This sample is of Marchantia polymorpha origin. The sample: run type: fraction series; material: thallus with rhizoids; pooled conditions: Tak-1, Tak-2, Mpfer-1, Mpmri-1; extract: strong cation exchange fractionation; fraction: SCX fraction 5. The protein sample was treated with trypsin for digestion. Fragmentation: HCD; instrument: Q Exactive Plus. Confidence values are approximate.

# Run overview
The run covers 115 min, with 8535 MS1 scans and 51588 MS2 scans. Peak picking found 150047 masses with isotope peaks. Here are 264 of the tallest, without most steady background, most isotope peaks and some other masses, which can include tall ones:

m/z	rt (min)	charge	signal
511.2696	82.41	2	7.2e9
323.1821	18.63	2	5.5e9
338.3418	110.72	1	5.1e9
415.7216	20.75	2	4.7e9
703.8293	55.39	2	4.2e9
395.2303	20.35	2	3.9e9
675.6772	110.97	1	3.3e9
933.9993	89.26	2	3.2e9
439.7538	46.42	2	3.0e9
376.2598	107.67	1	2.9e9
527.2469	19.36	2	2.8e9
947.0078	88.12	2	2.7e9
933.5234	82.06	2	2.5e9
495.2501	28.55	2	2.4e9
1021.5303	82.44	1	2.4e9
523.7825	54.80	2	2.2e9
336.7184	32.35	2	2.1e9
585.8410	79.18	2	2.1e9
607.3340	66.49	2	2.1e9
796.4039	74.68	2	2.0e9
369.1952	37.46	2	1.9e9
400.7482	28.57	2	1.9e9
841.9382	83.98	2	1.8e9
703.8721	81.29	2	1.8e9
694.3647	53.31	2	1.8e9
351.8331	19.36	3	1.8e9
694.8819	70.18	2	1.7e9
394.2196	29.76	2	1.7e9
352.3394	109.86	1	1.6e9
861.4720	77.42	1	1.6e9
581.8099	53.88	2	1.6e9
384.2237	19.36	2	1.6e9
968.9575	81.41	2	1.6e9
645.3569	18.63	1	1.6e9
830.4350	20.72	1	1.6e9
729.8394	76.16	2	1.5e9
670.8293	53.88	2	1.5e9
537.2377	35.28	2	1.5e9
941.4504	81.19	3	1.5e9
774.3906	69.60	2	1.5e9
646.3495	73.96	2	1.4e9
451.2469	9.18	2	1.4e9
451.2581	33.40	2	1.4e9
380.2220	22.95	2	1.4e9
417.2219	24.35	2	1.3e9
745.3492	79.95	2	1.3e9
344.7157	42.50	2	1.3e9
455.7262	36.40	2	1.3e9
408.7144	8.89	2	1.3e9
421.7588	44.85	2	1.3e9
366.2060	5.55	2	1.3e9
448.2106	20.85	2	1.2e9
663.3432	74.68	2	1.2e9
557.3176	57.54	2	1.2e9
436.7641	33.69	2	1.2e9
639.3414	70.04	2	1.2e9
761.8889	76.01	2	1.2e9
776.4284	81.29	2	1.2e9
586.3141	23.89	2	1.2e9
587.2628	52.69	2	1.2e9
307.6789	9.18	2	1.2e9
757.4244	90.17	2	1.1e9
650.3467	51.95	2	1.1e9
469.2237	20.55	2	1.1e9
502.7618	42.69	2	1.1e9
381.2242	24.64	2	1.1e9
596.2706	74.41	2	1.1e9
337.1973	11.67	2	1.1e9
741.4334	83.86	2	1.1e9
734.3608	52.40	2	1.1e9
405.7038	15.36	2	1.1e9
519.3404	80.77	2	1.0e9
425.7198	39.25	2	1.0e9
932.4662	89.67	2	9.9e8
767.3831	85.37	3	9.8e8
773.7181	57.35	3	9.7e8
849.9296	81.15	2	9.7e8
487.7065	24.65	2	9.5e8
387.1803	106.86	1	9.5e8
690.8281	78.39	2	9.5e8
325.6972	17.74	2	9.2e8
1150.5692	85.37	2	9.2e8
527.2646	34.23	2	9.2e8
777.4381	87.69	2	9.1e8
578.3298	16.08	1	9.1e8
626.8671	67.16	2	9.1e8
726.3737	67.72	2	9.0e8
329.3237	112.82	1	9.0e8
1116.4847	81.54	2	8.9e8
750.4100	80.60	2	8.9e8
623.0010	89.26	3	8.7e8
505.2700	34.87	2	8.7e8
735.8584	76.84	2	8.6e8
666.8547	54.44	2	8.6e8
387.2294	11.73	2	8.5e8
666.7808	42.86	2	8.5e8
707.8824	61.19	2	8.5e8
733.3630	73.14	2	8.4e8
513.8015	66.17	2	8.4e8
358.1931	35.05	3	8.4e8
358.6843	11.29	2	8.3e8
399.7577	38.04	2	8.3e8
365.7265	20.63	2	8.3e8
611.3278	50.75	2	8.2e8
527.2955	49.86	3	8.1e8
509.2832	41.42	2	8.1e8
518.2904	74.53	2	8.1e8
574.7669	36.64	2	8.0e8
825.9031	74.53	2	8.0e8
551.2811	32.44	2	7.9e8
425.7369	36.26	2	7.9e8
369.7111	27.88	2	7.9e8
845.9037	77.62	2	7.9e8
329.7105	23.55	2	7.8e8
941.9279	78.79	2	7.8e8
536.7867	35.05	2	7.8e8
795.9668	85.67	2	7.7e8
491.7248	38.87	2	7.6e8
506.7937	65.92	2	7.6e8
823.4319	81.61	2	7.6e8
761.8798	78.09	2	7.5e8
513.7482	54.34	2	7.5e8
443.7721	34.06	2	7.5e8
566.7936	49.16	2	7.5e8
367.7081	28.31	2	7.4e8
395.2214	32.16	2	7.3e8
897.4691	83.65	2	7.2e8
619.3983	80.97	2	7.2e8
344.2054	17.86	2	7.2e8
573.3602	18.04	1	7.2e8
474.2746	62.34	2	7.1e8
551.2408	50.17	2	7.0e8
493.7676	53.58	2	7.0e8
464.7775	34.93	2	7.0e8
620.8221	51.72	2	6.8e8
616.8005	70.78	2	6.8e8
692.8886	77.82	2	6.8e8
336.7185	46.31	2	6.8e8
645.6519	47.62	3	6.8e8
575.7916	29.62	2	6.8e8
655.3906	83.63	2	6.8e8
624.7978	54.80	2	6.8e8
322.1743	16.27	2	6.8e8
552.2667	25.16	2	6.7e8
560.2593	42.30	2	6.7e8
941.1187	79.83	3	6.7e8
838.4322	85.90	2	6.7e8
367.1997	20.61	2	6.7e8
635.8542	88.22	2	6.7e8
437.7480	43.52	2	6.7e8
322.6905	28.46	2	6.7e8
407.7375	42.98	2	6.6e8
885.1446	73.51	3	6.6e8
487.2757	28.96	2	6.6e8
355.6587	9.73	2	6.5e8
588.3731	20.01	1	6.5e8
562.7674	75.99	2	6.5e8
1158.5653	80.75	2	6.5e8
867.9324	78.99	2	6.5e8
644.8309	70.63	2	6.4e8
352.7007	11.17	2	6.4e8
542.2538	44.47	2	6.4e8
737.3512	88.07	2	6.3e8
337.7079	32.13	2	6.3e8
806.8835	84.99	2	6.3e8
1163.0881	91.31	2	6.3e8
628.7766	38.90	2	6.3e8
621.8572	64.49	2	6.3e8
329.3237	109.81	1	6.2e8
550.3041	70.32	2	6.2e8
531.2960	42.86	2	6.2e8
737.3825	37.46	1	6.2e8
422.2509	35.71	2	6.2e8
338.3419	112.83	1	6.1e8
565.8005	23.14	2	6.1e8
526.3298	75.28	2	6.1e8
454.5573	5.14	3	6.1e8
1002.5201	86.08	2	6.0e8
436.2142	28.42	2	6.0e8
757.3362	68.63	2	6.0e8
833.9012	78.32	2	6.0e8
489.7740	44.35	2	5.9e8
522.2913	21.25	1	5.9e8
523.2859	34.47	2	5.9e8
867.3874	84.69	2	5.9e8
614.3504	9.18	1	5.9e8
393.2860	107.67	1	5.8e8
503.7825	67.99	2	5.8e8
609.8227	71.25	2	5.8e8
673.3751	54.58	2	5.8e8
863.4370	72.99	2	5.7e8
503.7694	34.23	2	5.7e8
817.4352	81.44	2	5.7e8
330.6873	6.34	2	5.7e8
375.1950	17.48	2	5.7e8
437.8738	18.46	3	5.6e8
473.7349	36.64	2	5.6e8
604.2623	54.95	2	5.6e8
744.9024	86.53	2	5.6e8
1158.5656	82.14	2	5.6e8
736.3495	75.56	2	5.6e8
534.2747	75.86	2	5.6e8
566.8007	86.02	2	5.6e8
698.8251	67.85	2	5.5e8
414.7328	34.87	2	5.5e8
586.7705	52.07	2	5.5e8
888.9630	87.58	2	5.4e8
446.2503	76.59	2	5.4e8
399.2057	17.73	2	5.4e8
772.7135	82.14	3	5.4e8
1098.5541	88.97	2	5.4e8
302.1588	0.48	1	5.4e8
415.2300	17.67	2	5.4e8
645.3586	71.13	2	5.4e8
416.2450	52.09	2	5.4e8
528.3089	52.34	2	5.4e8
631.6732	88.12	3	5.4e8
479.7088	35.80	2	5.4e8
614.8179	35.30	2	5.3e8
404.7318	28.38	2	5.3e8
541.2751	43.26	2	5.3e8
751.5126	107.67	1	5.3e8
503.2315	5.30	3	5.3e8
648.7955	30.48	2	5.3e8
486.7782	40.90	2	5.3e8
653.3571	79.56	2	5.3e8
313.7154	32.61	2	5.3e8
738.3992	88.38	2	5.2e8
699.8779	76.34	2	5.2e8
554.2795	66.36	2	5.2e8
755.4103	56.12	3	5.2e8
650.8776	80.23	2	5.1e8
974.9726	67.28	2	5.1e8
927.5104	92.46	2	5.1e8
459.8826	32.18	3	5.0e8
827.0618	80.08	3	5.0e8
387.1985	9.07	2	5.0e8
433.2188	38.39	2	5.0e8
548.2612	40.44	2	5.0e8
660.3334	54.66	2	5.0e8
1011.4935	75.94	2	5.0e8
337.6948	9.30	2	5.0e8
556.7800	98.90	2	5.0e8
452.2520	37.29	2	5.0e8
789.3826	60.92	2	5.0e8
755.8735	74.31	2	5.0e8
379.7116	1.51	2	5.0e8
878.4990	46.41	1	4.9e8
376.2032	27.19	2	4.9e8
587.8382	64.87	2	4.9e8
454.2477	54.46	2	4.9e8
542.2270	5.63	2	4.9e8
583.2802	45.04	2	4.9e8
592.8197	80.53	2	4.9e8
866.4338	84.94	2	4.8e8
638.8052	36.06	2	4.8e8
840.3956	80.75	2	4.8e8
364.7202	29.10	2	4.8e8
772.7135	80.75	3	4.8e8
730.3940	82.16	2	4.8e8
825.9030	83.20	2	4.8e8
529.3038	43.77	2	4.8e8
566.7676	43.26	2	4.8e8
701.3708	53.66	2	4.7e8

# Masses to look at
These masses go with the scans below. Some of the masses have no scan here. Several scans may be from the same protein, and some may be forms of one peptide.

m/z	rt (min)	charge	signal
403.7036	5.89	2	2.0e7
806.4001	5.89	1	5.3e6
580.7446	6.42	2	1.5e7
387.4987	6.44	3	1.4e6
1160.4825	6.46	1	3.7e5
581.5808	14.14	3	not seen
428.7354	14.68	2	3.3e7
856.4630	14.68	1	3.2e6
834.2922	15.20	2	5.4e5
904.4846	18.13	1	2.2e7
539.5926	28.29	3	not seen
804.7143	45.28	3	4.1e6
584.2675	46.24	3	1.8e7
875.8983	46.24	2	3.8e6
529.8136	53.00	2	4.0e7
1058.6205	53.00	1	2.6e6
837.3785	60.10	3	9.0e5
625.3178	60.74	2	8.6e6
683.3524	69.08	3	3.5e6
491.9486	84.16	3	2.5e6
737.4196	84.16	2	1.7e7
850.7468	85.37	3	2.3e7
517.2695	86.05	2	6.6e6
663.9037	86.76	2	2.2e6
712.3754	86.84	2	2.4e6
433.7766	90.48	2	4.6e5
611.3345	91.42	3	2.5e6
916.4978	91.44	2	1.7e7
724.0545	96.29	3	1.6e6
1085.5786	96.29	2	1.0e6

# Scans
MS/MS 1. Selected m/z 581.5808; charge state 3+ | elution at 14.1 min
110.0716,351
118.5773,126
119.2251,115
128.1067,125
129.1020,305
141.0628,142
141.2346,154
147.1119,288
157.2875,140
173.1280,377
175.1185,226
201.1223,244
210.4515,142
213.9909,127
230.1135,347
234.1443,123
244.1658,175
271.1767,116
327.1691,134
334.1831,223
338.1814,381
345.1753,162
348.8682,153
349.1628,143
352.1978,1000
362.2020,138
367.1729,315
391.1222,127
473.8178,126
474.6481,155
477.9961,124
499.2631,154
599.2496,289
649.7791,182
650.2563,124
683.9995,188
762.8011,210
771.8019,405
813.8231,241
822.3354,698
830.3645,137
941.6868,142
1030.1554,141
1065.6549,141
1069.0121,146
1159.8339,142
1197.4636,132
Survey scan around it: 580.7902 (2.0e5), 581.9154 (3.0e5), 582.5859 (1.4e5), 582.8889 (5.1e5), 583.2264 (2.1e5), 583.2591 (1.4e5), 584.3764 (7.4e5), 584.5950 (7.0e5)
Call: VTEDTHDDAEMHQSK
Probability correct: 99%
Protein: Uncharacterized protein (Mp_6g09950, A0AAF6BQF0)
Explained peaks:
822.3354,y14²⁺
771.8019,y13²⁺
173.1280,a2
110.0716,immonium H
129.1020,y1-H2O
599.2496,y10²⁺
147.1119,y1
201.1223,b2
813.8231,y14-NH3²⁺
762.8011,y13-H2O²⁺
649.7791,y11²⁺
345.1753,y3-NH3
499.2631,y4
362.2020,y3
234.1443,y2

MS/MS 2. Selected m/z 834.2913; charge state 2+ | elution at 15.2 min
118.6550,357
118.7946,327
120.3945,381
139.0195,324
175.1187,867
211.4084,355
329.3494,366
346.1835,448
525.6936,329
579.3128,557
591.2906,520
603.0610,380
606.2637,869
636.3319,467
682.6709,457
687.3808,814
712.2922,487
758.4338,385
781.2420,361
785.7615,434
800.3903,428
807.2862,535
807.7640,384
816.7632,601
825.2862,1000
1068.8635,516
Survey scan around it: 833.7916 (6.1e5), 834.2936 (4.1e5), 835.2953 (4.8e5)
Call: no reliable match

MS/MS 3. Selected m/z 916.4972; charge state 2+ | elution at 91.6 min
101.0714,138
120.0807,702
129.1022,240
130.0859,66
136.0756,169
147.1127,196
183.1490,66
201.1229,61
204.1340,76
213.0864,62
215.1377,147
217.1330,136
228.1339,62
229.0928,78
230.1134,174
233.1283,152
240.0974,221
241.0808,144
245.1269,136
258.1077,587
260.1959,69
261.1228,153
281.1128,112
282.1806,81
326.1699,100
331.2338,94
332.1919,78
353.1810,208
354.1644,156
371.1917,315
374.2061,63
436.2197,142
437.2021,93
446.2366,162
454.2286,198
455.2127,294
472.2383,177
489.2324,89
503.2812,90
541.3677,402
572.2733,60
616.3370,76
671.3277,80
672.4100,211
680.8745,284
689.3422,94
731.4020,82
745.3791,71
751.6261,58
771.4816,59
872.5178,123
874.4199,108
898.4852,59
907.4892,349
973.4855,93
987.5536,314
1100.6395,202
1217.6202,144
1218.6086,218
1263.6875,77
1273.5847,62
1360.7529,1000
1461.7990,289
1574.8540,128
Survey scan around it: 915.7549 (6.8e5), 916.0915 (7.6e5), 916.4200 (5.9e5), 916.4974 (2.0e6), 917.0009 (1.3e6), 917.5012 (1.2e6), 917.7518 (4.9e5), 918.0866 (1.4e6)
Call: QEITPYIDTVMPIALK
Probability correct: 99%
Protein: Importin N-terminal domain-containing protein (Mp_1g01470, A0AAF6AKD4)
Explained peaks:
1360.7529,y12
258.1077,b2
541.3677,y5
907.4892,prec-H2O²⁺
371.1917,b3
987.5536,y9
455.2127,b4-NH3
1461.7990,y13
680.8745,y12²⁺
129.1022,y1-H2O
240.0974,b2-H2O
672.4100,y6
353.1810,b3-H2O
1100.6395,y10
454.2286,b4-H2O
147.1127,y1
472.2383,b4
230.1134,a2
136.0756,immonium Y
354.1644,b3-NH3
261.1228,int(PY)
233.1283,int(PY-CO)
215.1377,int(IT)
241.0808,b2-NH3
101.0714,a1
872.5178,y8
331.2338,y3
489.2324,int(PYID)
731.4020,y13²⁺
282.1806,int(PIA)
1263.6875,y11
260.1959,y2
130.0859,y1-NH3
374.2061,int(PYI)
201.1229,int(TV)
771.4816,y7

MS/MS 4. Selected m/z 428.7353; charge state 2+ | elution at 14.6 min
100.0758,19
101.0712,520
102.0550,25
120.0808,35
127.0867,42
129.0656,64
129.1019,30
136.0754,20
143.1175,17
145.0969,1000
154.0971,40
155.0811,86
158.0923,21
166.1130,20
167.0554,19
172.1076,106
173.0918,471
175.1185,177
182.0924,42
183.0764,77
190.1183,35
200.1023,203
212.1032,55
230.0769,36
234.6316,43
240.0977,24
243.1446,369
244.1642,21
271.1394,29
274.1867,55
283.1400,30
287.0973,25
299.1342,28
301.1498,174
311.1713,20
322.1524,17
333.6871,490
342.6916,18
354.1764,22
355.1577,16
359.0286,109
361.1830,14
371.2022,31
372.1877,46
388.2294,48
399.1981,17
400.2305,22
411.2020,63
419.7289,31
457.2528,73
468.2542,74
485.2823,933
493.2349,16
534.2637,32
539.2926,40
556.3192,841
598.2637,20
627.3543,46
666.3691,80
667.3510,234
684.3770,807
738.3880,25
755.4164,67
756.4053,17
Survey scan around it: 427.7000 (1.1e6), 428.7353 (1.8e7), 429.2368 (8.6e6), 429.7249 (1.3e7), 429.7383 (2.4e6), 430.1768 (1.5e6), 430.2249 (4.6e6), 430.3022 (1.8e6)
Call: TAQAPNVR
Probability correct: 99%
Protein: Importin N-terminal domain-containing protein (Mp_1g01470, A0AAF6AKD4)
Explained peaks:
145.0969,a2
485.2823,y4
556.3192,y5
684.3770,y6
101.0712,immonium Q
173.0918,b2
243.1446,y4²⁺
667.3510,y6-NH3
200.1023,int(AQ)
175.1185,y1
301.1498,b3
172.1076,int(AQ-CO)
155.0811,b2-H2O
468.2542,y4-NH3
755.4164,y7
274.1867,y2
212.1032,int(PN)
388.2294,y3
372.1877,b4
234.6316,y4-NH3²⁺
539.2926,y5-NH3
419.7289,prec-H2O²⁺
371.2022,y3-NH3
283.1400,b3-H2O
271.1394,int(AQA)
738.3880,y7-NH3
354.1764,b4-H2O
158.0923,y1-NH3
311.1713,int(PNV)
342.6916,y6²⁺
355.1577,b4-NH3

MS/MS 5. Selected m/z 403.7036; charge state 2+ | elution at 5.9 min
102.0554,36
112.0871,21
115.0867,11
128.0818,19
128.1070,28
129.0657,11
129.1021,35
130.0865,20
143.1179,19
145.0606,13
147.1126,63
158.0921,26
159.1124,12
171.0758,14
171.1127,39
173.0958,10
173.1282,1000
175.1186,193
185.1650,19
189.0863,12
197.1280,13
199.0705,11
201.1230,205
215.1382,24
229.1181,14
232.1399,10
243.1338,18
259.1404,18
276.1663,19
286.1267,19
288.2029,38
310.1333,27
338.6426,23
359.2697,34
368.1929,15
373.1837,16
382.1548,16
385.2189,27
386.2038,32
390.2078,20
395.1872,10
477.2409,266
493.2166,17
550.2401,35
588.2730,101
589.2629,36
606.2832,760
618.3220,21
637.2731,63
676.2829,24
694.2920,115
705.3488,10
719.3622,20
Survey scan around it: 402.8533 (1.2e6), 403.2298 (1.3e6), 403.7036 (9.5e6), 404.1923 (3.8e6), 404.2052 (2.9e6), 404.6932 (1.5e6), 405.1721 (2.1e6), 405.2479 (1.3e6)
Call: SLESNTR
Probability correct: 99%
Protein: Importin N-terminal domain-containing protein (Mp_1g01470, A0AAF6AKD4)
Explained peaks:
173.1282,a2
606.2832,y5
477.2409,y4
201.1230,b2
175.1186,y1
588.2730,y5-H2O
102.0554,immonium E
158.0921,y1-NH3
215.1382,int(LE-CO)
112.0871,immonium R-NH3
390.2078,y3
719.3622,y6
276.1663,y2
259.1404,y2-NH3
243.1338,int(LE)
373.1837,y3-NH3
395.1872,prec-NH3²⁺
Probably co-isolated: LGSGSAC(cam)R [z=2] - b2 171.1127, y4 493.2166, y5 550.2401, y6 637.2731, y7 694.2920

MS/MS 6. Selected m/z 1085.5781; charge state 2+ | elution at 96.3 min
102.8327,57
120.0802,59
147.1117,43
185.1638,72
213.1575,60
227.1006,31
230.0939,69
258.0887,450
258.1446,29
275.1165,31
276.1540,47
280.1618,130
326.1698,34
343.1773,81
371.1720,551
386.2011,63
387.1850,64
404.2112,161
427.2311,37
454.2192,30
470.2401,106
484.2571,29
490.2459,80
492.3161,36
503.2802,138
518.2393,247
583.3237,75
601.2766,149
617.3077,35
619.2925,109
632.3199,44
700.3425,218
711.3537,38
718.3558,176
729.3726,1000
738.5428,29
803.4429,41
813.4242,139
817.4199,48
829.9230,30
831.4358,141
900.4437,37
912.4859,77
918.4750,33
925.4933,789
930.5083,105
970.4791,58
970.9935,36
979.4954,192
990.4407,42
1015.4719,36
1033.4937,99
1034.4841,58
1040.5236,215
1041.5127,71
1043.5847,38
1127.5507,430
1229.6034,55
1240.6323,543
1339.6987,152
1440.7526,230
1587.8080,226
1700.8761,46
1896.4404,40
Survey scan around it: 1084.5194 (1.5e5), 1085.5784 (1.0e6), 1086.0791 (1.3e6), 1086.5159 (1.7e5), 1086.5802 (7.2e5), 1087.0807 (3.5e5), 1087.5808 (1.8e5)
Call: VLPC(cam)IFTVLSDPVPEVQEK
Probability correct: 99%
Protein: Importin N-terminal domain-containing protein (Mp_1g01470, A0AAF6AKD4)
Explained peaks:
729.3726,y6
925.4933,y8
371.1720,int(LPC(cam))
1240.6323,y11
258.0887,int(PC(cam))
1127.5507,y10
518.2393,int(PC(cam)IF)
1440.7526,y13
1587.8080,y14
1040.5236,y9
979.4954,y17²⁺
718.3558,int(PC(cam)IFTV)
404.2112,y3
1339.6987,y12
831.4358,b7
813.4242,b7-H2O
503.2802,y4
470.2401,b4
930.5083,b8
912.4859,b8-H2O
583.3237,b5
185.1638,a2
230.0939,int(PC(cam)-CO)
387.1850,y3-NH3
386.2011,y3-H2O
213.1575,b2
120.0802,immonium F
276.1540,y2
632.3199,y5
147.1117,y1
803.4429,a7
1043.5847,b9
326.1698,int(VPE)
227.1006,int(PE)
258.1446,y2-H2O
484.2571,int(LPC(cam)I)

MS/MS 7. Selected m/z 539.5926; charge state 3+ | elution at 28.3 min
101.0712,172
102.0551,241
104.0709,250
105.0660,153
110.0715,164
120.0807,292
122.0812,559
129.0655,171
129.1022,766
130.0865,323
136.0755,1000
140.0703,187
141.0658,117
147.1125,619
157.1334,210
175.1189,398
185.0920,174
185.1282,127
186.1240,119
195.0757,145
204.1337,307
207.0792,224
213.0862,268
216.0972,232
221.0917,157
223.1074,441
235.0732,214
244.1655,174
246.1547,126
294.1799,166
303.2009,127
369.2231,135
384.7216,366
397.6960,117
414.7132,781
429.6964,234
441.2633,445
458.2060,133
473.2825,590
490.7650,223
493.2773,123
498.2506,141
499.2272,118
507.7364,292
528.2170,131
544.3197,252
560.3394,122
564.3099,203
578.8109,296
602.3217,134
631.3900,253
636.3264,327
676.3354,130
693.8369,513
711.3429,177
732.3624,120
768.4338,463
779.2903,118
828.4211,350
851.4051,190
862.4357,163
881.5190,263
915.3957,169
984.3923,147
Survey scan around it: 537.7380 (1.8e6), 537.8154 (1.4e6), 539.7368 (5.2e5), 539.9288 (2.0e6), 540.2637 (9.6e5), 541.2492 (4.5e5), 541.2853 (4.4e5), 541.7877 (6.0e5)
Call: ETDN(deam)GVRDNAAGAVAR
Probability correct: 90%
Protein: Importin N-terminal domain-containing protein (Mp_1g01470, A0AAF6AKD4)
Explained peaks:
473.2825,y5
693.8369,y14²⁺
175.1189,y1
636.3264,y13²⁺
578.8109,y12²⁺
213.0862,b2-H2O
544.3197,y6
102.0551,a1
984.3923,b9-H2O
528.2170,b10-H2O²⁺
246.1547,y2

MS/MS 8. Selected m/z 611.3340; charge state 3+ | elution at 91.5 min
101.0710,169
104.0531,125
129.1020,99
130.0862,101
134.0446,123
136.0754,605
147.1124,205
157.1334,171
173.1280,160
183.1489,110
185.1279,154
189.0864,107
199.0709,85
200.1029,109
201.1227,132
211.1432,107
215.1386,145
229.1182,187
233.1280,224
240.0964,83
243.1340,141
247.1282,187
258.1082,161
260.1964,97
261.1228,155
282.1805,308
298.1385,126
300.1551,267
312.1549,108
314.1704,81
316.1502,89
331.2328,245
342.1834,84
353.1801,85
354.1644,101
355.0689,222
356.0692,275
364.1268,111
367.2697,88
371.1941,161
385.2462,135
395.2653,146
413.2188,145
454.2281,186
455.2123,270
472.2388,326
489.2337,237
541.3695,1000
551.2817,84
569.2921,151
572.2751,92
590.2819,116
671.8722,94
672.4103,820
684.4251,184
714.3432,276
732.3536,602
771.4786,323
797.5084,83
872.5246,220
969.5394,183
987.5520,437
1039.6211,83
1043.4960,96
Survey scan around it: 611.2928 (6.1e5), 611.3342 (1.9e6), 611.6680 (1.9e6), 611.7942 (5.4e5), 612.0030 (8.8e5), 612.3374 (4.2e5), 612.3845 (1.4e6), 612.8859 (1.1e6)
Same neutral mass as scan 3, in a different charge state and at about the same time. The peaks in common include that scan's y1, y2, y3, y5, y6, y7, y8 and y9.
Call: QEITPYIDTVMPIALK
Probability correct: 99%
Protein: Importin N-terminal domain-containing protein (Mp_1g01470, A0AAF6AKD4)
Explained peaks:
541.3695,y5
672.4103,y6
136.0754,immonium Y
732.3536,b6
987.5520,y9
472.2388,b4
771.4786,y7
282.1805,int(PIA)
714.3432,b6-H2O
455.2123,b4-NH3
331.2328,y3
489.2337,int(PYID)
233.1280,int(PY-CO)
872.5246,y8
147.1124,y1
229.1182,int(ID)
454.2281,b4-H2O
969.5394,y9-H2O
157.1334,int(IA-CO)
101.0710,a1
371.1941,b3
258.1082,b2
173.1280,int(TV-CO)
261.1228,int(PY)
185.1279,int(IA)
569.2921,b5
395.2653,int(PIAL)
413.2188,int(MPIA)
215.1386,int(IT)
243.1340,int(EI)
201.1227,int(TV)
298.1385,int(DTV-H2O)
104.0531,immonium M
590.2819,int(PYIDT)
183.1489,int(PI-CO)
211.1432,int(PI)
130.0862,y1-NH3
354.1644,b3-NH3
129.1020,y1-H2O
260.1964,y2
1043.4960,b9-H2O
671.8722,y12-H2O²⁺
316.1502,int(DTV)
353.1801,b3-H2O
342.1834,int(MPI)
551.2817,b5-H2O
240.0964,b2-H2O

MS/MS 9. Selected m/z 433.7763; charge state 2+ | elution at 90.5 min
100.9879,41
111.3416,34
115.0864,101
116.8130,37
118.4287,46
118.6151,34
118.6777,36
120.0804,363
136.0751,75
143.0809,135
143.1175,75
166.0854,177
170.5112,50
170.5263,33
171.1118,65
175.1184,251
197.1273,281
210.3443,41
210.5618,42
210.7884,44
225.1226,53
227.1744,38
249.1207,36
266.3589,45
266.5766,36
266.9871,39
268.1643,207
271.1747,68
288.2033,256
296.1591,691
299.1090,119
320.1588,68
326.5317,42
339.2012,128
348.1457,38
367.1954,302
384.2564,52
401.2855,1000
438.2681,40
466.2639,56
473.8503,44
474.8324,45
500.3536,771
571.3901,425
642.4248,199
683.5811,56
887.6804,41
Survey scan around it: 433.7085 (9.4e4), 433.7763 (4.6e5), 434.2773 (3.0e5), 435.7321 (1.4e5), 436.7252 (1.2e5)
Call: (pyro)-QLAAVLLR
Probability correct: 99%
Protein: Importin N-terminal domain-containing protein (Mp_1g01470, A0AAF6AKD4)
Explained peaks:
401.2855,y3
500.3536,y4
296.1591,b3
571.3901,y5
367.1954,b4
197.1273,a2
288.2033,y2
175.1184,y1
268.1643,a3
642.4248,y6
143.0809,int(AA)
339.2012,a4
115.0864,int(AA-CO)
143.1175,int(AV-CO)
271.1747,y2-NH3
171.1118,int(AV)
466.2639,b5
225.1226,b2
384.2564,y3-NH3
438.2681,a5
227.1744,int(LL)

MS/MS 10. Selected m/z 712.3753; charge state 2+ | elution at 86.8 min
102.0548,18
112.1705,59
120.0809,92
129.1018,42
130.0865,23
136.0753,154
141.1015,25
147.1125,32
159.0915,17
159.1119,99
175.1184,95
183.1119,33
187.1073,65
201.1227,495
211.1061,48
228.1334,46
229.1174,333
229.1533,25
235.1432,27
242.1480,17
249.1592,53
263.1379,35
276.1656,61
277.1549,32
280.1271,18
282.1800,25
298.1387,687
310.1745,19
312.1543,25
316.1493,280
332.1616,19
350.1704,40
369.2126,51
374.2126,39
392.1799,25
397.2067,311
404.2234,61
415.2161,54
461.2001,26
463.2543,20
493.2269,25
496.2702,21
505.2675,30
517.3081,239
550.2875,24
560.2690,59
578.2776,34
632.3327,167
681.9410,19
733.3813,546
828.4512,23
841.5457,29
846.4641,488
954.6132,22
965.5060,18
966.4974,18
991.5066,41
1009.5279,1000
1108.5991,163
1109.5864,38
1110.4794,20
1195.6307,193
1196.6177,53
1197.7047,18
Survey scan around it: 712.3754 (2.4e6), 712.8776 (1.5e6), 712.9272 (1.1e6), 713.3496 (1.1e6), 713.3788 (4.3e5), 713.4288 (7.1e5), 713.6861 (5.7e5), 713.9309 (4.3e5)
Call: DLSVYLTDLQTR
Probability correct: 99%
Protein: Uncharacterized protein (Mp_6g09950, A0AAF6BQF0)
Explained peaks:
1009.5279,y8
298.1387,b3-H2O
733.3813,y6
201.1227,a2
846.4641,y7
229.1174,b2
397.2067,b4-H2O
316.1493,b3
517.3081,y4
1195.6307,y10
632.3327,y5
1108.5991,y9
136.0753,immonium Y
159.1119,int(SV-CO)
175.1184,y1
187.1073,int(SV)
404.2234,y3
276.1656,y2
560.2690,b5-H2O
415.2161,b4
249.1592,int(YL-CO)
211.1061,b2-H2O
350.1704,int(SVY)
263.1379,int(VY)
578.2776,b5
277.1549,int(YL)
505.2675,y8²⁺
235.1432,int(VY-CO)
493.2269,int(YLTD)
550.2875,a5
828.4512,y7-H2O
463.2543,int(LSVY)
332.1616,int(SVY-H2O)
242.1480,int(LQ)

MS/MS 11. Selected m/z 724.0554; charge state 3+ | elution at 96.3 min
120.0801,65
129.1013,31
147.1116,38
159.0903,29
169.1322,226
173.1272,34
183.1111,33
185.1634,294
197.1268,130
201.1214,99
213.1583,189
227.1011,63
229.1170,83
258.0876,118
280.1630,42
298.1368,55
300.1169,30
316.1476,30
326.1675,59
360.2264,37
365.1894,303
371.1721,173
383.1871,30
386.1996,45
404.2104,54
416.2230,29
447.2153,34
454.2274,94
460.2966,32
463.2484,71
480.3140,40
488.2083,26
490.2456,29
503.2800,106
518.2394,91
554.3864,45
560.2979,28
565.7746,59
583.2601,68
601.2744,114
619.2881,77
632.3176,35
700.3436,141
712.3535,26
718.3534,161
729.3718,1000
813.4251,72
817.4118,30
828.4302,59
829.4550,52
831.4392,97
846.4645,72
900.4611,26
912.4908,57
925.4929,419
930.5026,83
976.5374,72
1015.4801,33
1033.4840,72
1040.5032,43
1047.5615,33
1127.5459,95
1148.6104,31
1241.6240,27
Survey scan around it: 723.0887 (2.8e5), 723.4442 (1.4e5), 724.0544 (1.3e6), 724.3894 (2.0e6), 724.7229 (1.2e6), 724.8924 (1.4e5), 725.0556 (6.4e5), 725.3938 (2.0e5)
The same neutral mass as scan 6, in a different charge state and at about the same time. The peaks in common include scan 6's b8, y1, y3, y4, y5, y6, y8 and y10.
Call: VLPC(cam)IFTVLSDPVPEVQEK
Probability correct: 99%
Protein: Importin N-terminal domain-containing protein (Mp_1g01470, A0AAF6AKD4)
Explained peaks:
729.3718,y6
925.4929,y8
365.1894,y6²⁺
185.1634,a2
169.1322,int(PV-CO)
213.1583,b2
371.1721,int(LPC(cam))
718.3534,int(PC(cam)IFTV)
197.1268,int(PV)
258.0876,int(PC(cam))
503.2800,y4
201.1214,int(TV)
831.4392,b7
1127.5459,y10
454.2274,int(PEVQ)
518.2394,int(PC(cam)IF)
930.5026,b8
229.1170,int(EV)
619.2881,int(PC(cam)IFT)
813.4251,b7-H2O
463.2484,y8²⁺
120.0801,immonium F
227.1011,int(PE)
828.4302,y7
326.1675,int(VPE)
912.4908,b8-H2O
298.1368,int(LSD-H2O)
404.2104,y3
386.1996,y3-H2O
147.1116,y1
632.3176,y5
173.1272,int(TV-CO)
183.1111,int(TV-H2O)
129.1013,y1-H2O
300.1169,int(SDP)
316.1476,int(LSD)
712.3535,y6-NH3

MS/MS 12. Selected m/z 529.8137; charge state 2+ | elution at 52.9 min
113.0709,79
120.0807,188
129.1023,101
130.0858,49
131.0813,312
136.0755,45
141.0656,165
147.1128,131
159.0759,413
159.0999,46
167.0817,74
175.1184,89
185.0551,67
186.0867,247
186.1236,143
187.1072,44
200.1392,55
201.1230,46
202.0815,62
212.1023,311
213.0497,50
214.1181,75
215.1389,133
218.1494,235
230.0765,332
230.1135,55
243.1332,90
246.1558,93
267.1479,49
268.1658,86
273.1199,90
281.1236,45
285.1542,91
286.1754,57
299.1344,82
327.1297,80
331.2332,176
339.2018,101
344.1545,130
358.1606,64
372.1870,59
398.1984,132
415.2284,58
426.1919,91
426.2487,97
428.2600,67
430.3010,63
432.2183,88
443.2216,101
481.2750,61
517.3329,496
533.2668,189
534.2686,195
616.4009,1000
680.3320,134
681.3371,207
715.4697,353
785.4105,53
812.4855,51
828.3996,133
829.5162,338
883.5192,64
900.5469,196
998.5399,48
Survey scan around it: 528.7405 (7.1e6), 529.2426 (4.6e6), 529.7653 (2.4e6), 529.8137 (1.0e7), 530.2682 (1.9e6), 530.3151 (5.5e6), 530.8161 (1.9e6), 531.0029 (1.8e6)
Call: ASANVVSVIAK
Probability correct: 99%
Protein: Importin N-terminal domain-containing protein (Mp_1g01470, A0AAF6AKD4)
Explained peaks:
616.4009,y6
517.3329,y5
159.0759,b2
715.4697,y7
829.5162,y8
131.0813,a2
212.1023,b3-H2O
186.0867,int(AN)
218.1494,y2
900.5469,y9
331.2332,y3
141.0656,b2-H2O
186.1236,int(NV-CO)
147.1128,y1
344.1545,b4
129.1023,y1-H2O
443.2216,b5
285.1542,int(ANV)
273.1199,int(SAN)
268.1658,int(VVS-H2O)
327.1297,b4-NH3
214.1181,int(NV)
883.5192,y9-NH3
430.3010,y4
372.1870,int(SANV)
415.2284,a5
286.1754,int(VVS)
200.1392,y2-H2O
230.1135,b3
812.4855,y8-NH3
130.0858,y1-NH3
201.1230,y2-NH3
187.1072,int(VS)

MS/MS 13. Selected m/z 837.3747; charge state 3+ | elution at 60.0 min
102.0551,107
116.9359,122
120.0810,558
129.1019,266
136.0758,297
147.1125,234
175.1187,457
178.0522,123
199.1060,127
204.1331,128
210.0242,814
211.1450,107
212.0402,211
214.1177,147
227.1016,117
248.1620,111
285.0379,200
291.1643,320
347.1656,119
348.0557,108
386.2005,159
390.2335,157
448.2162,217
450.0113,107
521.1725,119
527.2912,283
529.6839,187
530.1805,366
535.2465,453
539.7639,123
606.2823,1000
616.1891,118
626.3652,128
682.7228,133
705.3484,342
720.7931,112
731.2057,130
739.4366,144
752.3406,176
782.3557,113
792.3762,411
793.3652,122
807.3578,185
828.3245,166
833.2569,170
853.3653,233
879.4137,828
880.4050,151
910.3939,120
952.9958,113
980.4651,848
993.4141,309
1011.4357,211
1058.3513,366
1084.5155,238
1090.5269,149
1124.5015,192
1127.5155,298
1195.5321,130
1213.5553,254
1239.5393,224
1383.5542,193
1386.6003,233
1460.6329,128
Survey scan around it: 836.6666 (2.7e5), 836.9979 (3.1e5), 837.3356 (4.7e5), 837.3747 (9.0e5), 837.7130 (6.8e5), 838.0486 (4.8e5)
Call: VAHEGTEEGTIDGSFTSSVASTGDR
Probability correct: 90%
Protein: Uncharacterized protein (Mp_6g09950, A0AAF6BQF0)
Explained peaks:
606.2823,y6
980.4651,y10
879.4137,y9
120.0810,immonium F
175.1187,y1
535.2465,y5
792.3762,y8
705.3484,y7
993.4141,b10-H2O
1127.5155,y11
853.3653,b8
1386.6003,y14
1239.5393,b12
448.2162,y4
1011.4357,b10
1124.5015,b11
807.3578,b16-H2O²⁺
910.3939,b9
347.1656,y3
102.0551,immonium E

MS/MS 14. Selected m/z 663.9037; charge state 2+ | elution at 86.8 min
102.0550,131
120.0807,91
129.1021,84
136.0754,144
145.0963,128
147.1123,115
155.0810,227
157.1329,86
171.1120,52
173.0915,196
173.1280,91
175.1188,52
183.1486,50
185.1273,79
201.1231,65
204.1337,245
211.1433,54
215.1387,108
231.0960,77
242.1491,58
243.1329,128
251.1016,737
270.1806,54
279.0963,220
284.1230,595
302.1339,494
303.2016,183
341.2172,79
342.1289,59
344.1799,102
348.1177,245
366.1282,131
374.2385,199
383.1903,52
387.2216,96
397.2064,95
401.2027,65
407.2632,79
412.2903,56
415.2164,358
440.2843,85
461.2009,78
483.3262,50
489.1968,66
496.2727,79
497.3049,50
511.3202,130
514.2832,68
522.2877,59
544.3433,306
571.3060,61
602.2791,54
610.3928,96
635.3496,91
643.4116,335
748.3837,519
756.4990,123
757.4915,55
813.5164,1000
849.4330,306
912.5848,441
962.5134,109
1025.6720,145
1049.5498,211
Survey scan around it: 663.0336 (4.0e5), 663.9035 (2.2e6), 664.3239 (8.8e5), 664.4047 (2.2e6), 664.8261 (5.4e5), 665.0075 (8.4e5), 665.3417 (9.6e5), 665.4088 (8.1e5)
Call: ATELVGIVGLAVGK
Probability correct: 99%
Protein: Importin N-terminal domain-containing protein (Mp_1g01470, A0AAF6AKD4)
Explained peaks:
813.5164,y9
284.1230,b3-H2O
302.1339,b3
912.5848,y10
415.2164,b4
643.4116,y7
544.3433,y6
204.1337,y2
155.0810,b2-H2O
374.2385,y4
173.0915,b2
303.2016,y3
1025.6720,y11
102.0550,immonium E
243.1329,int(EL)
145.0963,a2
756.4990,y8
147.1123,y1
215.1387,int(EL-CO)
344.1799,int(TEL)
387.2216,a4
397.2064,b4-H2O
157.1329,int(LA-CO)
129.1021,y1-H2O
496.2727,b5-H2O
407.2632,y9²⁺
185.1273,int(LA)
341.2172,int(VGLA)
231.0960,int(TE)
514.2832,b5
571.3060,b6
242.1491,int(GLA)
270.1806,int(LVG)
171.1120,int(GI)

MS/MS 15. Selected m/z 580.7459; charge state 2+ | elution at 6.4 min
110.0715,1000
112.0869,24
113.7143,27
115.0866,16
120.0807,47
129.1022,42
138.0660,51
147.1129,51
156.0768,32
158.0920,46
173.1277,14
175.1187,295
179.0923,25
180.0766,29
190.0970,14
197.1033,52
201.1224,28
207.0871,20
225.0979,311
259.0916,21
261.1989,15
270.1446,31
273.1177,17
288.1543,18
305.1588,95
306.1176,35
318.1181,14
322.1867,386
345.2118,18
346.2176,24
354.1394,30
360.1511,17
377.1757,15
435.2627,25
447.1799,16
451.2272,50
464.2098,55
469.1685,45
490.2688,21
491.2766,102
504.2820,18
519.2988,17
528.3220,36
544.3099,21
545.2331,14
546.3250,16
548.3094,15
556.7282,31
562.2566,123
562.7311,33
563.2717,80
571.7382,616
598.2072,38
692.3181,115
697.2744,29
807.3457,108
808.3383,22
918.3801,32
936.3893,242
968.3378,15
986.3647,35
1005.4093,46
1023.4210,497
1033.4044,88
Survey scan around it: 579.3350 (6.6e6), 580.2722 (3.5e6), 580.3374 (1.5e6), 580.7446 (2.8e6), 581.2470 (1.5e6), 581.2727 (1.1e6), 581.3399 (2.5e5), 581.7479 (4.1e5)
Call: HSEDEVSSDR
Probability correct: 99%
Protein: Importin N-terminal domain-containing protein (Mp_1g01470, A0AAF6AKD4)
Explained peaks:
110.0715,immonium H
571.7382,prec-H2O²⁺
1023.4210,y9
225.0979,b2
175.1187,y1
936.3893,y8
692.3181,y6
807.3457,y7
563.2717,y5
464.2098,y4
197.1033,a2
158.0920,y1-NH3
1005.4093,y9-H2O
469.1685,b4
598.2072,b5
986.3647,b9
918.3801,y8-H2O
354.1394,b3
697.2744,b6
112.0869,immonium R-NH3
207.0871,b2-H2O
273.1177,y2-NH3
360.1511,y3-NH3
447.1799,y4-NH3
377.1757,y3

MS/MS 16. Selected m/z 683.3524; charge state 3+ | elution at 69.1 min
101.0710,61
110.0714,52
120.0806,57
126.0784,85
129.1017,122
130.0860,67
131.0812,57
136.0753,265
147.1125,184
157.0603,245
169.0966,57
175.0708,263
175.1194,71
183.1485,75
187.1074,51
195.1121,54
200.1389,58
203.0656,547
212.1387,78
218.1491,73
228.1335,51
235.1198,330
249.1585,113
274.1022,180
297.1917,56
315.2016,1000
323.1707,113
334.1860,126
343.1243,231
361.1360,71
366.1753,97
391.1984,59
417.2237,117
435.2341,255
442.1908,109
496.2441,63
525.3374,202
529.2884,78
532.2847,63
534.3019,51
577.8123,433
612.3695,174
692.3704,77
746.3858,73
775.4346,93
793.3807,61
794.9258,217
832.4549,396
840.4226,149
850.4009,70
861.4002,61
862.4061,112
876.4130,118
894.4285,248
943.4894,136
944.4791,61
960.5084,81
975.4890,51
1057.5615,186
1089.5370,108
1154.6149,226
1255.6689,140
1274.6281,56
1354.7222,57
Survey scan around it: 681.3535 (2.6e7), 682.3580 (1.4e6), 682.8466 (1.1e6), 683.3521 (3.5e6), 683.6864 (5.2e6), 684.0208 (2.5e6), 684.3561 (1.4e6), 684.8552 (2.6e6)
Call: SDASVPHVTPPQGYSPIPAK
Probability correct: 99%
Protein: Uncharacterized protein (Mp_6g09950, A0AAF6BQF0)
Explained peaks:
315.2016,y3
203.0656,b2
577.8123,y11²⁺
832.4549,y8
235.1198,int(PH)
136.0753,immonium Y
175.0708,a2
435.2341,int(PHVT)
894.4285,b9
343.1243,b4-H2O
1154.6149,y11
794.9258,y15²⁺
525.3374,y5
1057.5615,y10
147.1125,y1
274.1022,b3
612.3695,y6
1255.6689,y12
943.4894,y9-NH3
334.1860,int(VPH)
129.1017,y1-H2O
876.4130,b9-H2O
323.1707,int(PPQ)
442.1908,b5-H2O
775.4346,y7
960.5084,y9
529.2884,y10²⁺
218.1491,y2
361.1360,b4
130.0860,y1-NH3
532.2847,int(PHVTP)
496.2441,b10²⁺
101.0710,immonium Q
793.3807,b8
200.1389,y2-H2O
1354.7222,y13
169.0966,int(PA)
297.1917,y3-H2O
195.1121,int(PP)
110.0714,immonium H
187.1074,int(SV)

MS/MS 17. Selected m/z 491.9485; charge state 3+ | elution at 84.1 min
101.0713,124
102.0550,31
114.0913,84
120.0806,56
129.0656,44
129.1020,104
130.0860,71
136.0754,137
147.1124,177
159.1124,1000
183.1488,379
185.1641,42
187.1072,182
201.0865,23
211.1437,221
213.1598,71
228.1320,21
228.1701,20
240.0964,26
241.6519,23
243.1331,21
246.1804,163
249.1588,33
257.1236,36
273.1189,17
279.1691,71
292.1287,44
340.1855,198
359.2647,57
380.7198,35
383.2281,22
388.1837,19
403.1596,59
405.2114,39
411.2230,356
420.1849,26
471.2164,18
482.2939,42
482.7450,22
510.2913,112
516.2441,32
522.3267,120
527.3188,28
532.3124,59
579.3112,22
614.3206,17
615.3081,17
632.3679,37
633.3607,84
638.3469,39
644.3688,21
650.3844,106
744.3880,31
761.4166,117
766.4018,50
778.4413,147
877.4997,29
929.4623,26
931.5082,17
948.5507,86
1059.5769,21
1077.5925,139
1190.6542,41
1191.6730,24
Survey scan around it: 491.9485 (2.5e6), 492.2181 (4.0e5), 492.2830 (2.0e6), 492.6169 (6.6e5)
Call: SVPLEAVQQYIVK
Probability correct: 99%
Protein: Importin N-terminal domain-containing protein (Mp_1g01470, A0AAF6AKD4)
Explained peaks:
159.1124,a2
183.1488,int(PL-CO)
411.2230,int(PLEA)
211.1437,int(PL)
340.1855,int(PLE)
187.1072,b2
147.1124,y1
246.1804,y2
778.4413,y6
1077.5925,y9
136.0754,immonium Y
101.0713,immonium Q
522.3267,y4
761.4166,y6-NH3
510.2913,int(PLEAV)
650.3844,y5
129.1020,y1-H2O
948.5507,y8
633.3607,y5-NH3
213.1598,int(IV)
130.0860,y1-NH3
359.2647,y3
292.1287,int(QY)
185.1641,int(IV-CO)
405.2114,int(QYI)
638.3469,int(PLEAVQ)
257.1236,int(QQ)
102.0550,immonium E
420.1849,int(QQY)
201.0865,int(EA)
579.3112,b6-H2O
228.1320,int(VQ)
243.1331,int(LE)
644.3688,y11²⁺
1059.5769,y9-H2O
228.1701,y2-H2O

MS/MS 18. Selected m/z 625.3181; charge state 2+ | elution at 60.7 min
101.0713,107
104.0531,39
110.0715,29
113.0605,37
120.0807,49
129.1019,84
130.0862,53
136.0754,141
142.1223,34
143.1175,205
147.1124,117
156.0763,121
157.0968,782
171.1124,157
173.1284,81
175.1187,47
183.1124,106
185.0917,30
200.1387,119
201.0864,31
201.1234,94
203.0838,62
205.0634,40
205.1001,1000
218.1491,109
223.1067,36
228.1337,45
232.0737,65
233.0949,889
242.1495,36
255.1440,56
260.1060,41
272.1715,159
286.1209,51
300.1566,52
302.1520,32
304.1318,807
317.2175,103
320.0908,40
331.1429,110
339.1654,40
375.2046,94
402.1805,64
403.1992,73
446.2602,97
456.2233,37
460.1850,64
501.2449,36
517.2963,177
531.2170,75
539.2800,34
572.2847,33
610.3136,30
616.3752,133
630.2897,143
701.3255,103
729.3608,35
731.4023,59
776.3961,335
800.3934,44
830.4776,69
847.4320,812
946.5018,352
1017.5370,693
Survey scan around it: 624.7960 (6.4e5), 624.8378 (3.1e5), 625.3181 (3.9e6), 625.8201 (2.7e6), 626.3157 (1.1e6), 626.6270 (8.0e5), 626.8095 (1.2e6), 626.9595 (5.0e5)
Call: TMAVAC(cam)VAEVAK
Probability correct: 99%
Protein: Importin N-terminal domain-containing protein (Mp_1g01470, A0AAF6AKD4)
Explained peaks:
205.1001,a2
233.0949,b2
847.4320,y8
304.1318,b3
1017.5370,y10
946.5018,y9
776.3961,y7
143.1175,int(AV-CO)
517.2963,y5
171.1124,int(AV)
200.1387,y2-H2O
147.1124,y1
331.1429,int(VAC(cam))
218.1491,y2
317.2175,y3
446.2602,y4
375.2046,a4
201.1234,y2-NH3
129.1019,y1-H2O
403.1992,b4
232.0737,int(AC(cam))
460.1850,int(C(cam)VAE)
402.1805,int(AVAC(cam))
203.0838,int(MA)
130.0862,y1-NH3
300.1566,int(VAE)
286.1209,b3-H2O
260.1060,int(C(cam)V)
104.0531,immonium M
456.2233,b5-H2O
242.1495,int(AVA)
302.1520,int(MAV)
201.0864,int(AE)

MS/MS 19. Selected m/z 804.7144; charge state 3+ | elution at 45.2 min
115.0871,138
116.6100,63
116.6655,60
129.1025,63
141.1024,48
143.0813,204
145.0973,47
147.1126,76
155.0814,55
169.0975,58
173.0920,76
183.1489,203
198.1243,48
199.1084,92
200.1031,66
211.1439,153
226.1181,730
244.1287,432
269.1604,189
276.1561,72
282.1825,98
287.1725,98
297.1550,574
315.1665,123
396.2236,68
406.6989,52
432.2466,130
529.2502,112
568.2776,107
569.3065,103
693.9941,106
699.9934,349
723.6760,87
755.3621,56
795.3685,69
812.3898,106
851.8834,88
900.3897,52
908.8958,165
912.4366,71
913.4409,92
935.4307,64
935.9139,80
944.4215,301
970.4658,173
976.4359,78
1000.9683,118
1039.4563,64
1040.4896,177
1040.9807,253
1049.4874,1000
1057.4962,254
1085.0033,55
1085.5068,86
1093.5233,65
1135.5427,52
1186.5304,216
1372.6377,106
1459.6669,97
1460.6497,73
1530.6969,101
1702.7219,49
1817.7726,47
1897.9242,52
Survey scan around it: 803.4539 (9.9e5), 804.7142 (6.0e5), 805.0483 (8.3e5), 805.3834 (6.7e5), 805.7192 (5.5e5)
Call: AATAPLANGDASSVESGTGGEHGVEK
Probability correct: 99%
Protein: Uncharacterized protein (Mp_6g09950, A0AAF6BQF0)
Explained peaks:
1049.4874,y22²⁺
226.1181,b3-H2O
297.1550,b4-H2O
244.1287,b3
944.4215,y20²⁺
1057.4962,y11
1040.9807,y22-NH3²⁺
1186.5304,y12
143.0813,b2
183.1489,int(PL-CO)
1040.4896,b12
970.4658,y10
908.8958,y19²⁺
211.1439,int(PL)
115.0871,a2
432.2466,y4
315.1665,b4
1000.9683,y21²⁺
529.2502,y11²⁺
812.3898,y8
1372.6377,y14
569.3065,y5
1530.6969,y16
282.1825,int(APL)
287.1725,a4
1459.6669,y15
913.4409,y9
851.8834,y18²⁺
723.6760,y23³⁺
1085.5068,y23²⁺ 13C
935.9139,y20-NH3²⁺
173.0920,int(AT)
147.1126,y1
276.1561,y2
795.3685,y8-NH3
396.2236,int(PLAN)
935.4307,y20-H2O²⁺
129.1025,y1-H2O
169.0975,int(AP)
755.3621,y7
155.0814,int(AT-H2O)
1085.0033,y23²⁺
406.6989,y8²⁺
1135.5427,y24²⁺
900.3897,y19-NH3²⁺
1702.7219,y18
141.1024,int(AP-CO)
145.0973,int(AT-CO)

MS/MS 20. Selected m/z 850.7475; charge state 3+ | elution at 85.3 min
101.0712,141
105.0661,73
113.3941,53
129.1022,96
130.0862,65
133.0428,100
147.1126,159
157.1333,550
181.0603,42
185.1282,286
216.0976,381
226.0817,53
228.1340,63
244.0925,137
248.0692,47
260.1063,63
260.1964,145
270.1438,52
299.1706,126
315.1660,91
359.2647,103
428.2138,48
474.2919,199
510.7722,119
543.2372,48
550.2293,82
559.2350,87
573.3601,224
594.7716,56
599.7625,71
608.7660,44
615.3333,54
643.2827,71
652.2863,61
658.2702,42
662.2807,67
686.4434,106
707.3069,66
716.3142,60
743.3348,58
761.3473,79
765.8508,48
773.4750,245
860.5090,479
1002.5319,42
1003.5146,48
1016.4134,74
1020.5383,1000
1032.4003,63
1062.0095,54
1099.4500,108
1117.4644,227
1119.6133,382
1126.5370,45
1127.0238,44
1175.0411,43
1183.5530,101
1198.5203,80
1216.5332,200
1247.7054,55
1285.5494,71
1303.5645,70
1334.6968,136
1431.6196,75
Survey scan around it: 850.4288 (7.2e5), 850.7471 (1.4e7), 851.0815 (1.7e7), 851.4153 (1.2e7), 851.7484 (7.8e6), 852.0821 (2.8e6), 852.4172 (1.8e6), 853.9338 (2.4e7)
Call: ALNEDDDKDTVSQVC(cam)SSIVDVIK
Probability correct: 99%
Protein: Importin N-terminal domain-containing protein (Mp_1g01470, A0AAF6AKD4)
Explained peaks:
1020.5383,y9
157.1333,a2
860.5090,y8
1119.6133,y10
216.0976,int(SQ)
185.1282,b2
773.4750,y7
1117.4644,b10
573.3601,y5
1216.5332,b11
474.2919,y4
147.1126,y1
260.1964,y2
101.0712,immonium Q
244.0925,int(NE)
1334.6968,y12
299.1706,b3
510.7722,y9²⁺
1099.4500,b10-H2O
686.4434,y6
359.2647,y3
1183.5530,y21²⁺
133.0428,immonium C(cam)
129.1022,y1-H2O
315.1660,int(VSQ)
559.2350,b10²⁺
550.2293,b10-H2O²⁺
1198.5203,b11-H2O
1431.6196,b13
1016.4134,b9
1285.5494,b12-H2O
599.7625,b11-H2O²⁺
643.2827,b12-H2O²⁺
1303.5645,b12
707.3069,b13-H2O²⁺
130.0862,y1-NH3
260.1063,int(VC(cam))
228.1340,int(LN)
652.2863,b12²⁺
716.3142,b13²⁺
615.3333,y11-H2O²⁺
1062.0095,y19²⁺
226.0817,int(NE-H2O)
1003.5146,y9-NH3
543.2372,b5
765.8508,b14²⁺
428.2138,b4
248.0692,int(C(cam)S)
1126.5370,y20²⁺
608.7660,b11²⁺
1175.0411,y21-NH3²⁺
1002.5319,y9-H2O
658.2702,b6

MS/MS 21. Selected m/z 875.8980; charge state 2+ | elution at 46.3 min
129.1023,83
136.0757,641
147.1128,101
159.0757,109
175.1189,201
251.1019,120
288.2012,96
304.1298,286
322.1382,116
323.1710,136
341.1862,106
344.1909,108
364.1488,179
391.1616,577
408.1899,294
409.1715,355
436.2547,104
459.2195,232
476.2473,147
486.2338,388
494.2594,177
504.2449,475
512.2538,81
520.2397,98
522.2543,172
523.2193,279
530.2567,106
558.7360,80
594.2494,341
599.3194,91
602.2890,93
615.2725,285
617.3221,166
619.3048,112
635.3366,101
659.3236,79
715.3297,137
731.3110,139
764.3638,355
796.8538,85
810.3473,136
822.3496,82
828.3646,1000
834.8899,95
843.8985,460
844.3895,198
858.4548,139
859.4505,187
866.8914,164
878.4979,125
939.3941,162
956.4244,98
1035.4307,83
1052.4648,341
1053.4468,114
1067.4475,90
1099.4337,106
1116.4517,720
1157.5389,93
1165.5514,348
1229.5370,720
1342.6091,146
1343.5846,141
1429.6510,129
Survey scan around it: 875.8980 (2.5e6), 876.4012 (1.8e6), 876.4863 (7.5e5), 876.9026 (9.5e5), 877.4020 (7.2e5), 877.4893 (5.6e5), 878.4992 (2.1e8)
Call: GTYSIIC(cam)QPHAN(deam)GGM(ox)K
Probability correct: 99%
Protein: Plastocyanin (AXG93_1520s1210, A0A176VHA0)
Explained peaks:
828.3646,y8
1116.4517,y10
1229.5370,y11
136.0757,immonium Y
391.1616,b4-H2O
504.2449,b5-H2O
843.8985,prec-CH4SO²⁺
409.1715,b4
764.3638,y8-CH4SO
594.2494,y6
408.1899,y4
304.1298,b3-H2O
615.2725,y11²⁺
523.2193,y5
459.2195,y5-CH4SO
494.2594,a5
522.2543,b5
617.3221,b6-H2O
866.8914,prec-H2O²⁺
939.3941,y9-NH3
1342.6091,y12
731.3110,y7
715.3297,y13²⁺
1429.6510,y13
251.1019,int(YS)
322.1382,b3
159.0757,b2
344.1909,y4-CH4SO
1099.4337,y10-NH3
530.2567,y6-CH4SO
147.1128,y1
635.3366,b6
956.4244,y9
1157.5389,b10
796.8538,y14²⁺
129.1023,y1-H2O
558.7360,y10²⁺

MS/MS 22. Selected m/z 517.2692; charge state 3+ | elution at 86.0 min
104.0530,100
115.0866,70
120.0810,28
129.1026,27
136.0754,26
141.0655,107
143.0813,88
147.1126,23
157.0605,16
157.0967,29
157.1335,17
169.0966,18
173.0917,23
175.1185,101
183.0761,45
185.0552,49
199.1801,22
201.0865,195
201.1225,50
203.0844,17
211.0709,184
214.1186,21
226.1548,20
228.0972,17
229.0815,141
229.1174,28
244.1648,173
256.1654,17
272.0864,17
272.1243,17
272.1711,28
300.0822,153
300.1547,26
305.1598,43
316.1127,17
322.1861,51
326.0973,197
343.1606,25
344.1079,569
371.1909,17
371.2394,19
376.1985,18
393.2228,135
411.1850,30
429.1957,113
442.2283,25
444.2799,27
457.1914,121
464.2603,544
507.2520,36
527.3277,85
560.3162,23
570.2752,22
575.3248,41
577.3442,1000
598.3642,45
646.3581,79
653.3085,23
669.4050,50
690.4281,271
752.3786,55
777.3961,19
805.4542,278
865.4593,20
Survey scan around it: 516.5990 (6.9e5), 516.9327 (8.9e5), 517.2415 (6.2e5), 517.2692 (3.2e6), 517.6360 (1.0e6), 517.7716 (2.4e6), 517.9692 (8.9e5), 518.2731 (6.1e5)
Call: AAAEVLDTMAMSLPK via the M+2 peak
Probability correct: 90%
Protein: Importin N-terminal domain-containing protein (Mp_1g01470, A0AAF6AKD4)
Explained peaks:
244.1648,y2
104.0530,immonium M
143.0813,b2
646.3581,y6
115.0866,a2
575.3248,y5
444.2799,y4
129.1026,y1-H2O
442.2283,b5
343.1606,b4
147.1126,y1
214.1186,b3
226.1548,y2-H2O
777.3961,y7

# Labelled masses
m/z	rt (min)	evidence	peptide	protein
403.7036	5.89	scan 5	SLESNTR	Importin N-terminal domain-containing protein (A0AAF6AKD4)
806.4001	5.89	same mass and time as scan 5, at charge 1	SLESNTR	Importin N-terminal domain-containing protein (A0AAF6AKD4)
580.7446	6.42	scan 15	HSEDEVSSDR	Importin N-terminal domain-containing protein (A0AAF6AKD4)
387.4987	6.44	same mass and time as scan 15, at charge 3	HSEDEVSSDR	Importin N-terminal domain-containing protein (A0AAF6AKD4)
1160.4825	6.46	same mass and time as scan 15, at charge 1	HSEDEVSSDR	Importin N-terminal domain-containing protein (A0AAF6AKD4)
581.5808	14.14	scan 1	VTEDTHDDAEMHQSK	Uncharacterized protein (A0AAF6BQF0)
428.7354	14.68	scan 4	TAQAPNVR	Importin N-terminal domain-containing protein (A0AAF6AKD4)
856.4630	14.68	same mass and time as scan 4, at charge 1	TAQAPNVR	Importin N-terminal domain-containing protein (A0AAF6AKD4)
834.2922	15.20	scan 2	unassigned	-
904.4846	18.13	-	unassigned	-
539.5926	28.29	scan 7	ETDN(deam)GVRDNAAGAVAR	Importin N-terminal domain-containing protein (A0AAF6AKD4)
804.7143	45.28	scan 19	AATAPLANGDASSVESGTGGEHGVEK	Uncharacterized protein (A0AAF6BQF0)
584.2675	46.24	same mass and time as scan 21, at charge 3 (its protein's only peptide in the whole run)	GTYSIIC(cam)QPHAN(deam)GGM(ox)K	Plastocyanin (A0A176VHA0) (rests on one peptide)
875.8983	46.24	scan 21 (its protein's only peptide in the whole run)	GTYSIIC(cam)QPHAN(deam)GGM(ox)K	Plastocyanin (A0A176VHA0) (rests on one peptide)
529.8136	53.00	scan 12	ASANVVSVIAK	Importin N-terminal domain-containing protein (A0AAF6AKD4)
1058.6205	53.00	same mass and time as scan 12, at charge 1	ASANVVSVIAK	Importin N-terminal domain-containing protein (A0AAF6AKD4)
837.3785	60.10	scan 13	VAHEGTEEGTIDGSFTSSVASTGDR	Uncharacterized protein (A0AAF6BQF0)
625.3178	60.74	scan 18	TMAVAC(cam)VAEVAK	Importin N-terminal domain-containing protein (A0AAF6AKD4)
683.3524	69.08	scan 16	SDASVPHVTPPQGYSPIPAK	Uncharacterized protein (A0AAF6BQF0)
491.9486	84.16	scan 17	SVPLEAVQQYIVK	Importin N-terminal domain-containing protein (A0AAF6AKD4)
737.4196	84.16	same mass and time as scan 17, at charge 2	SVPLEAVQQYIVK	Importin N-terminal domain-containing protein (A0AAF6AKD4)
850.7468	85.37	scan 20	ALNEDDDKDTVSQVC(cam)SSIVDVIK	Importin N-terminal domain-containing protein (A0AAF6AKD4)
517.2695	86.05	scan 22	AAAEVLDTMAMSLPK via the M+2 peak	Importin N-terminal domain-containing protein (A0AAF6AKD4)
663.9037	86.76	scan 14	ATELVGIVGLAVGK	Importin N-terminal domain-containing protein (A0AAF6AKD4)
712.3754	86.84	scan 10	DLSVYLTDLQTR	Uncharacterized protein (A0AAF6BQF0)
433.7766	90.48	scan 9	(pyro)-QLAAVLLR	Importin N-terminal domain-containing protein (A0AAF6AKD4)
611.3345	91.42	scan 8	QEITPYIDTVMPIALK	Importin N-terminal domain-containing protein (A0AAF6AKD4)
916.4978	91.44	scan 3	QEITPYIDTVMPIALK	Importin N-terminal domain-containing protein (A0AAF6AKD4)
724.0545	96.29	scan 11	VLPC(cam)IFTVLSDPVPEVQEK	Importin N-terminal domain-containing protein (A0AAF6AKD4)
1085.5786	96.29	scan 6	VLPC(cam)IFTVLSDPVPEVQEK	Importin N-terminal domain-containing protein (A0AAF6AKD4)

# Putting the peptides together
- Scans 1, 10, 13, 16 and 19: 5 peptides of Uncharacterized protein (Mp_6g09950, A0AAF6BQF0). These scans cover residues 165-189, 195-214, 322-333, 539-564 and 566-580 of its 766 residues.
- Scans 3, 4, 5, 6, 7, 8, 9, 11, 12, 14, 15, 17, 18, 20 and 22: 13 peptides of Importin N-terminal domain-containing protein (Mp_1g01470, A0AAF6AKD4). These scans cover residues 45-60, 97-107, 259-265, 307-331, 420-438, 524-537, 732-767, 847-858, 862-877 and 924-939 of its 1053 residues.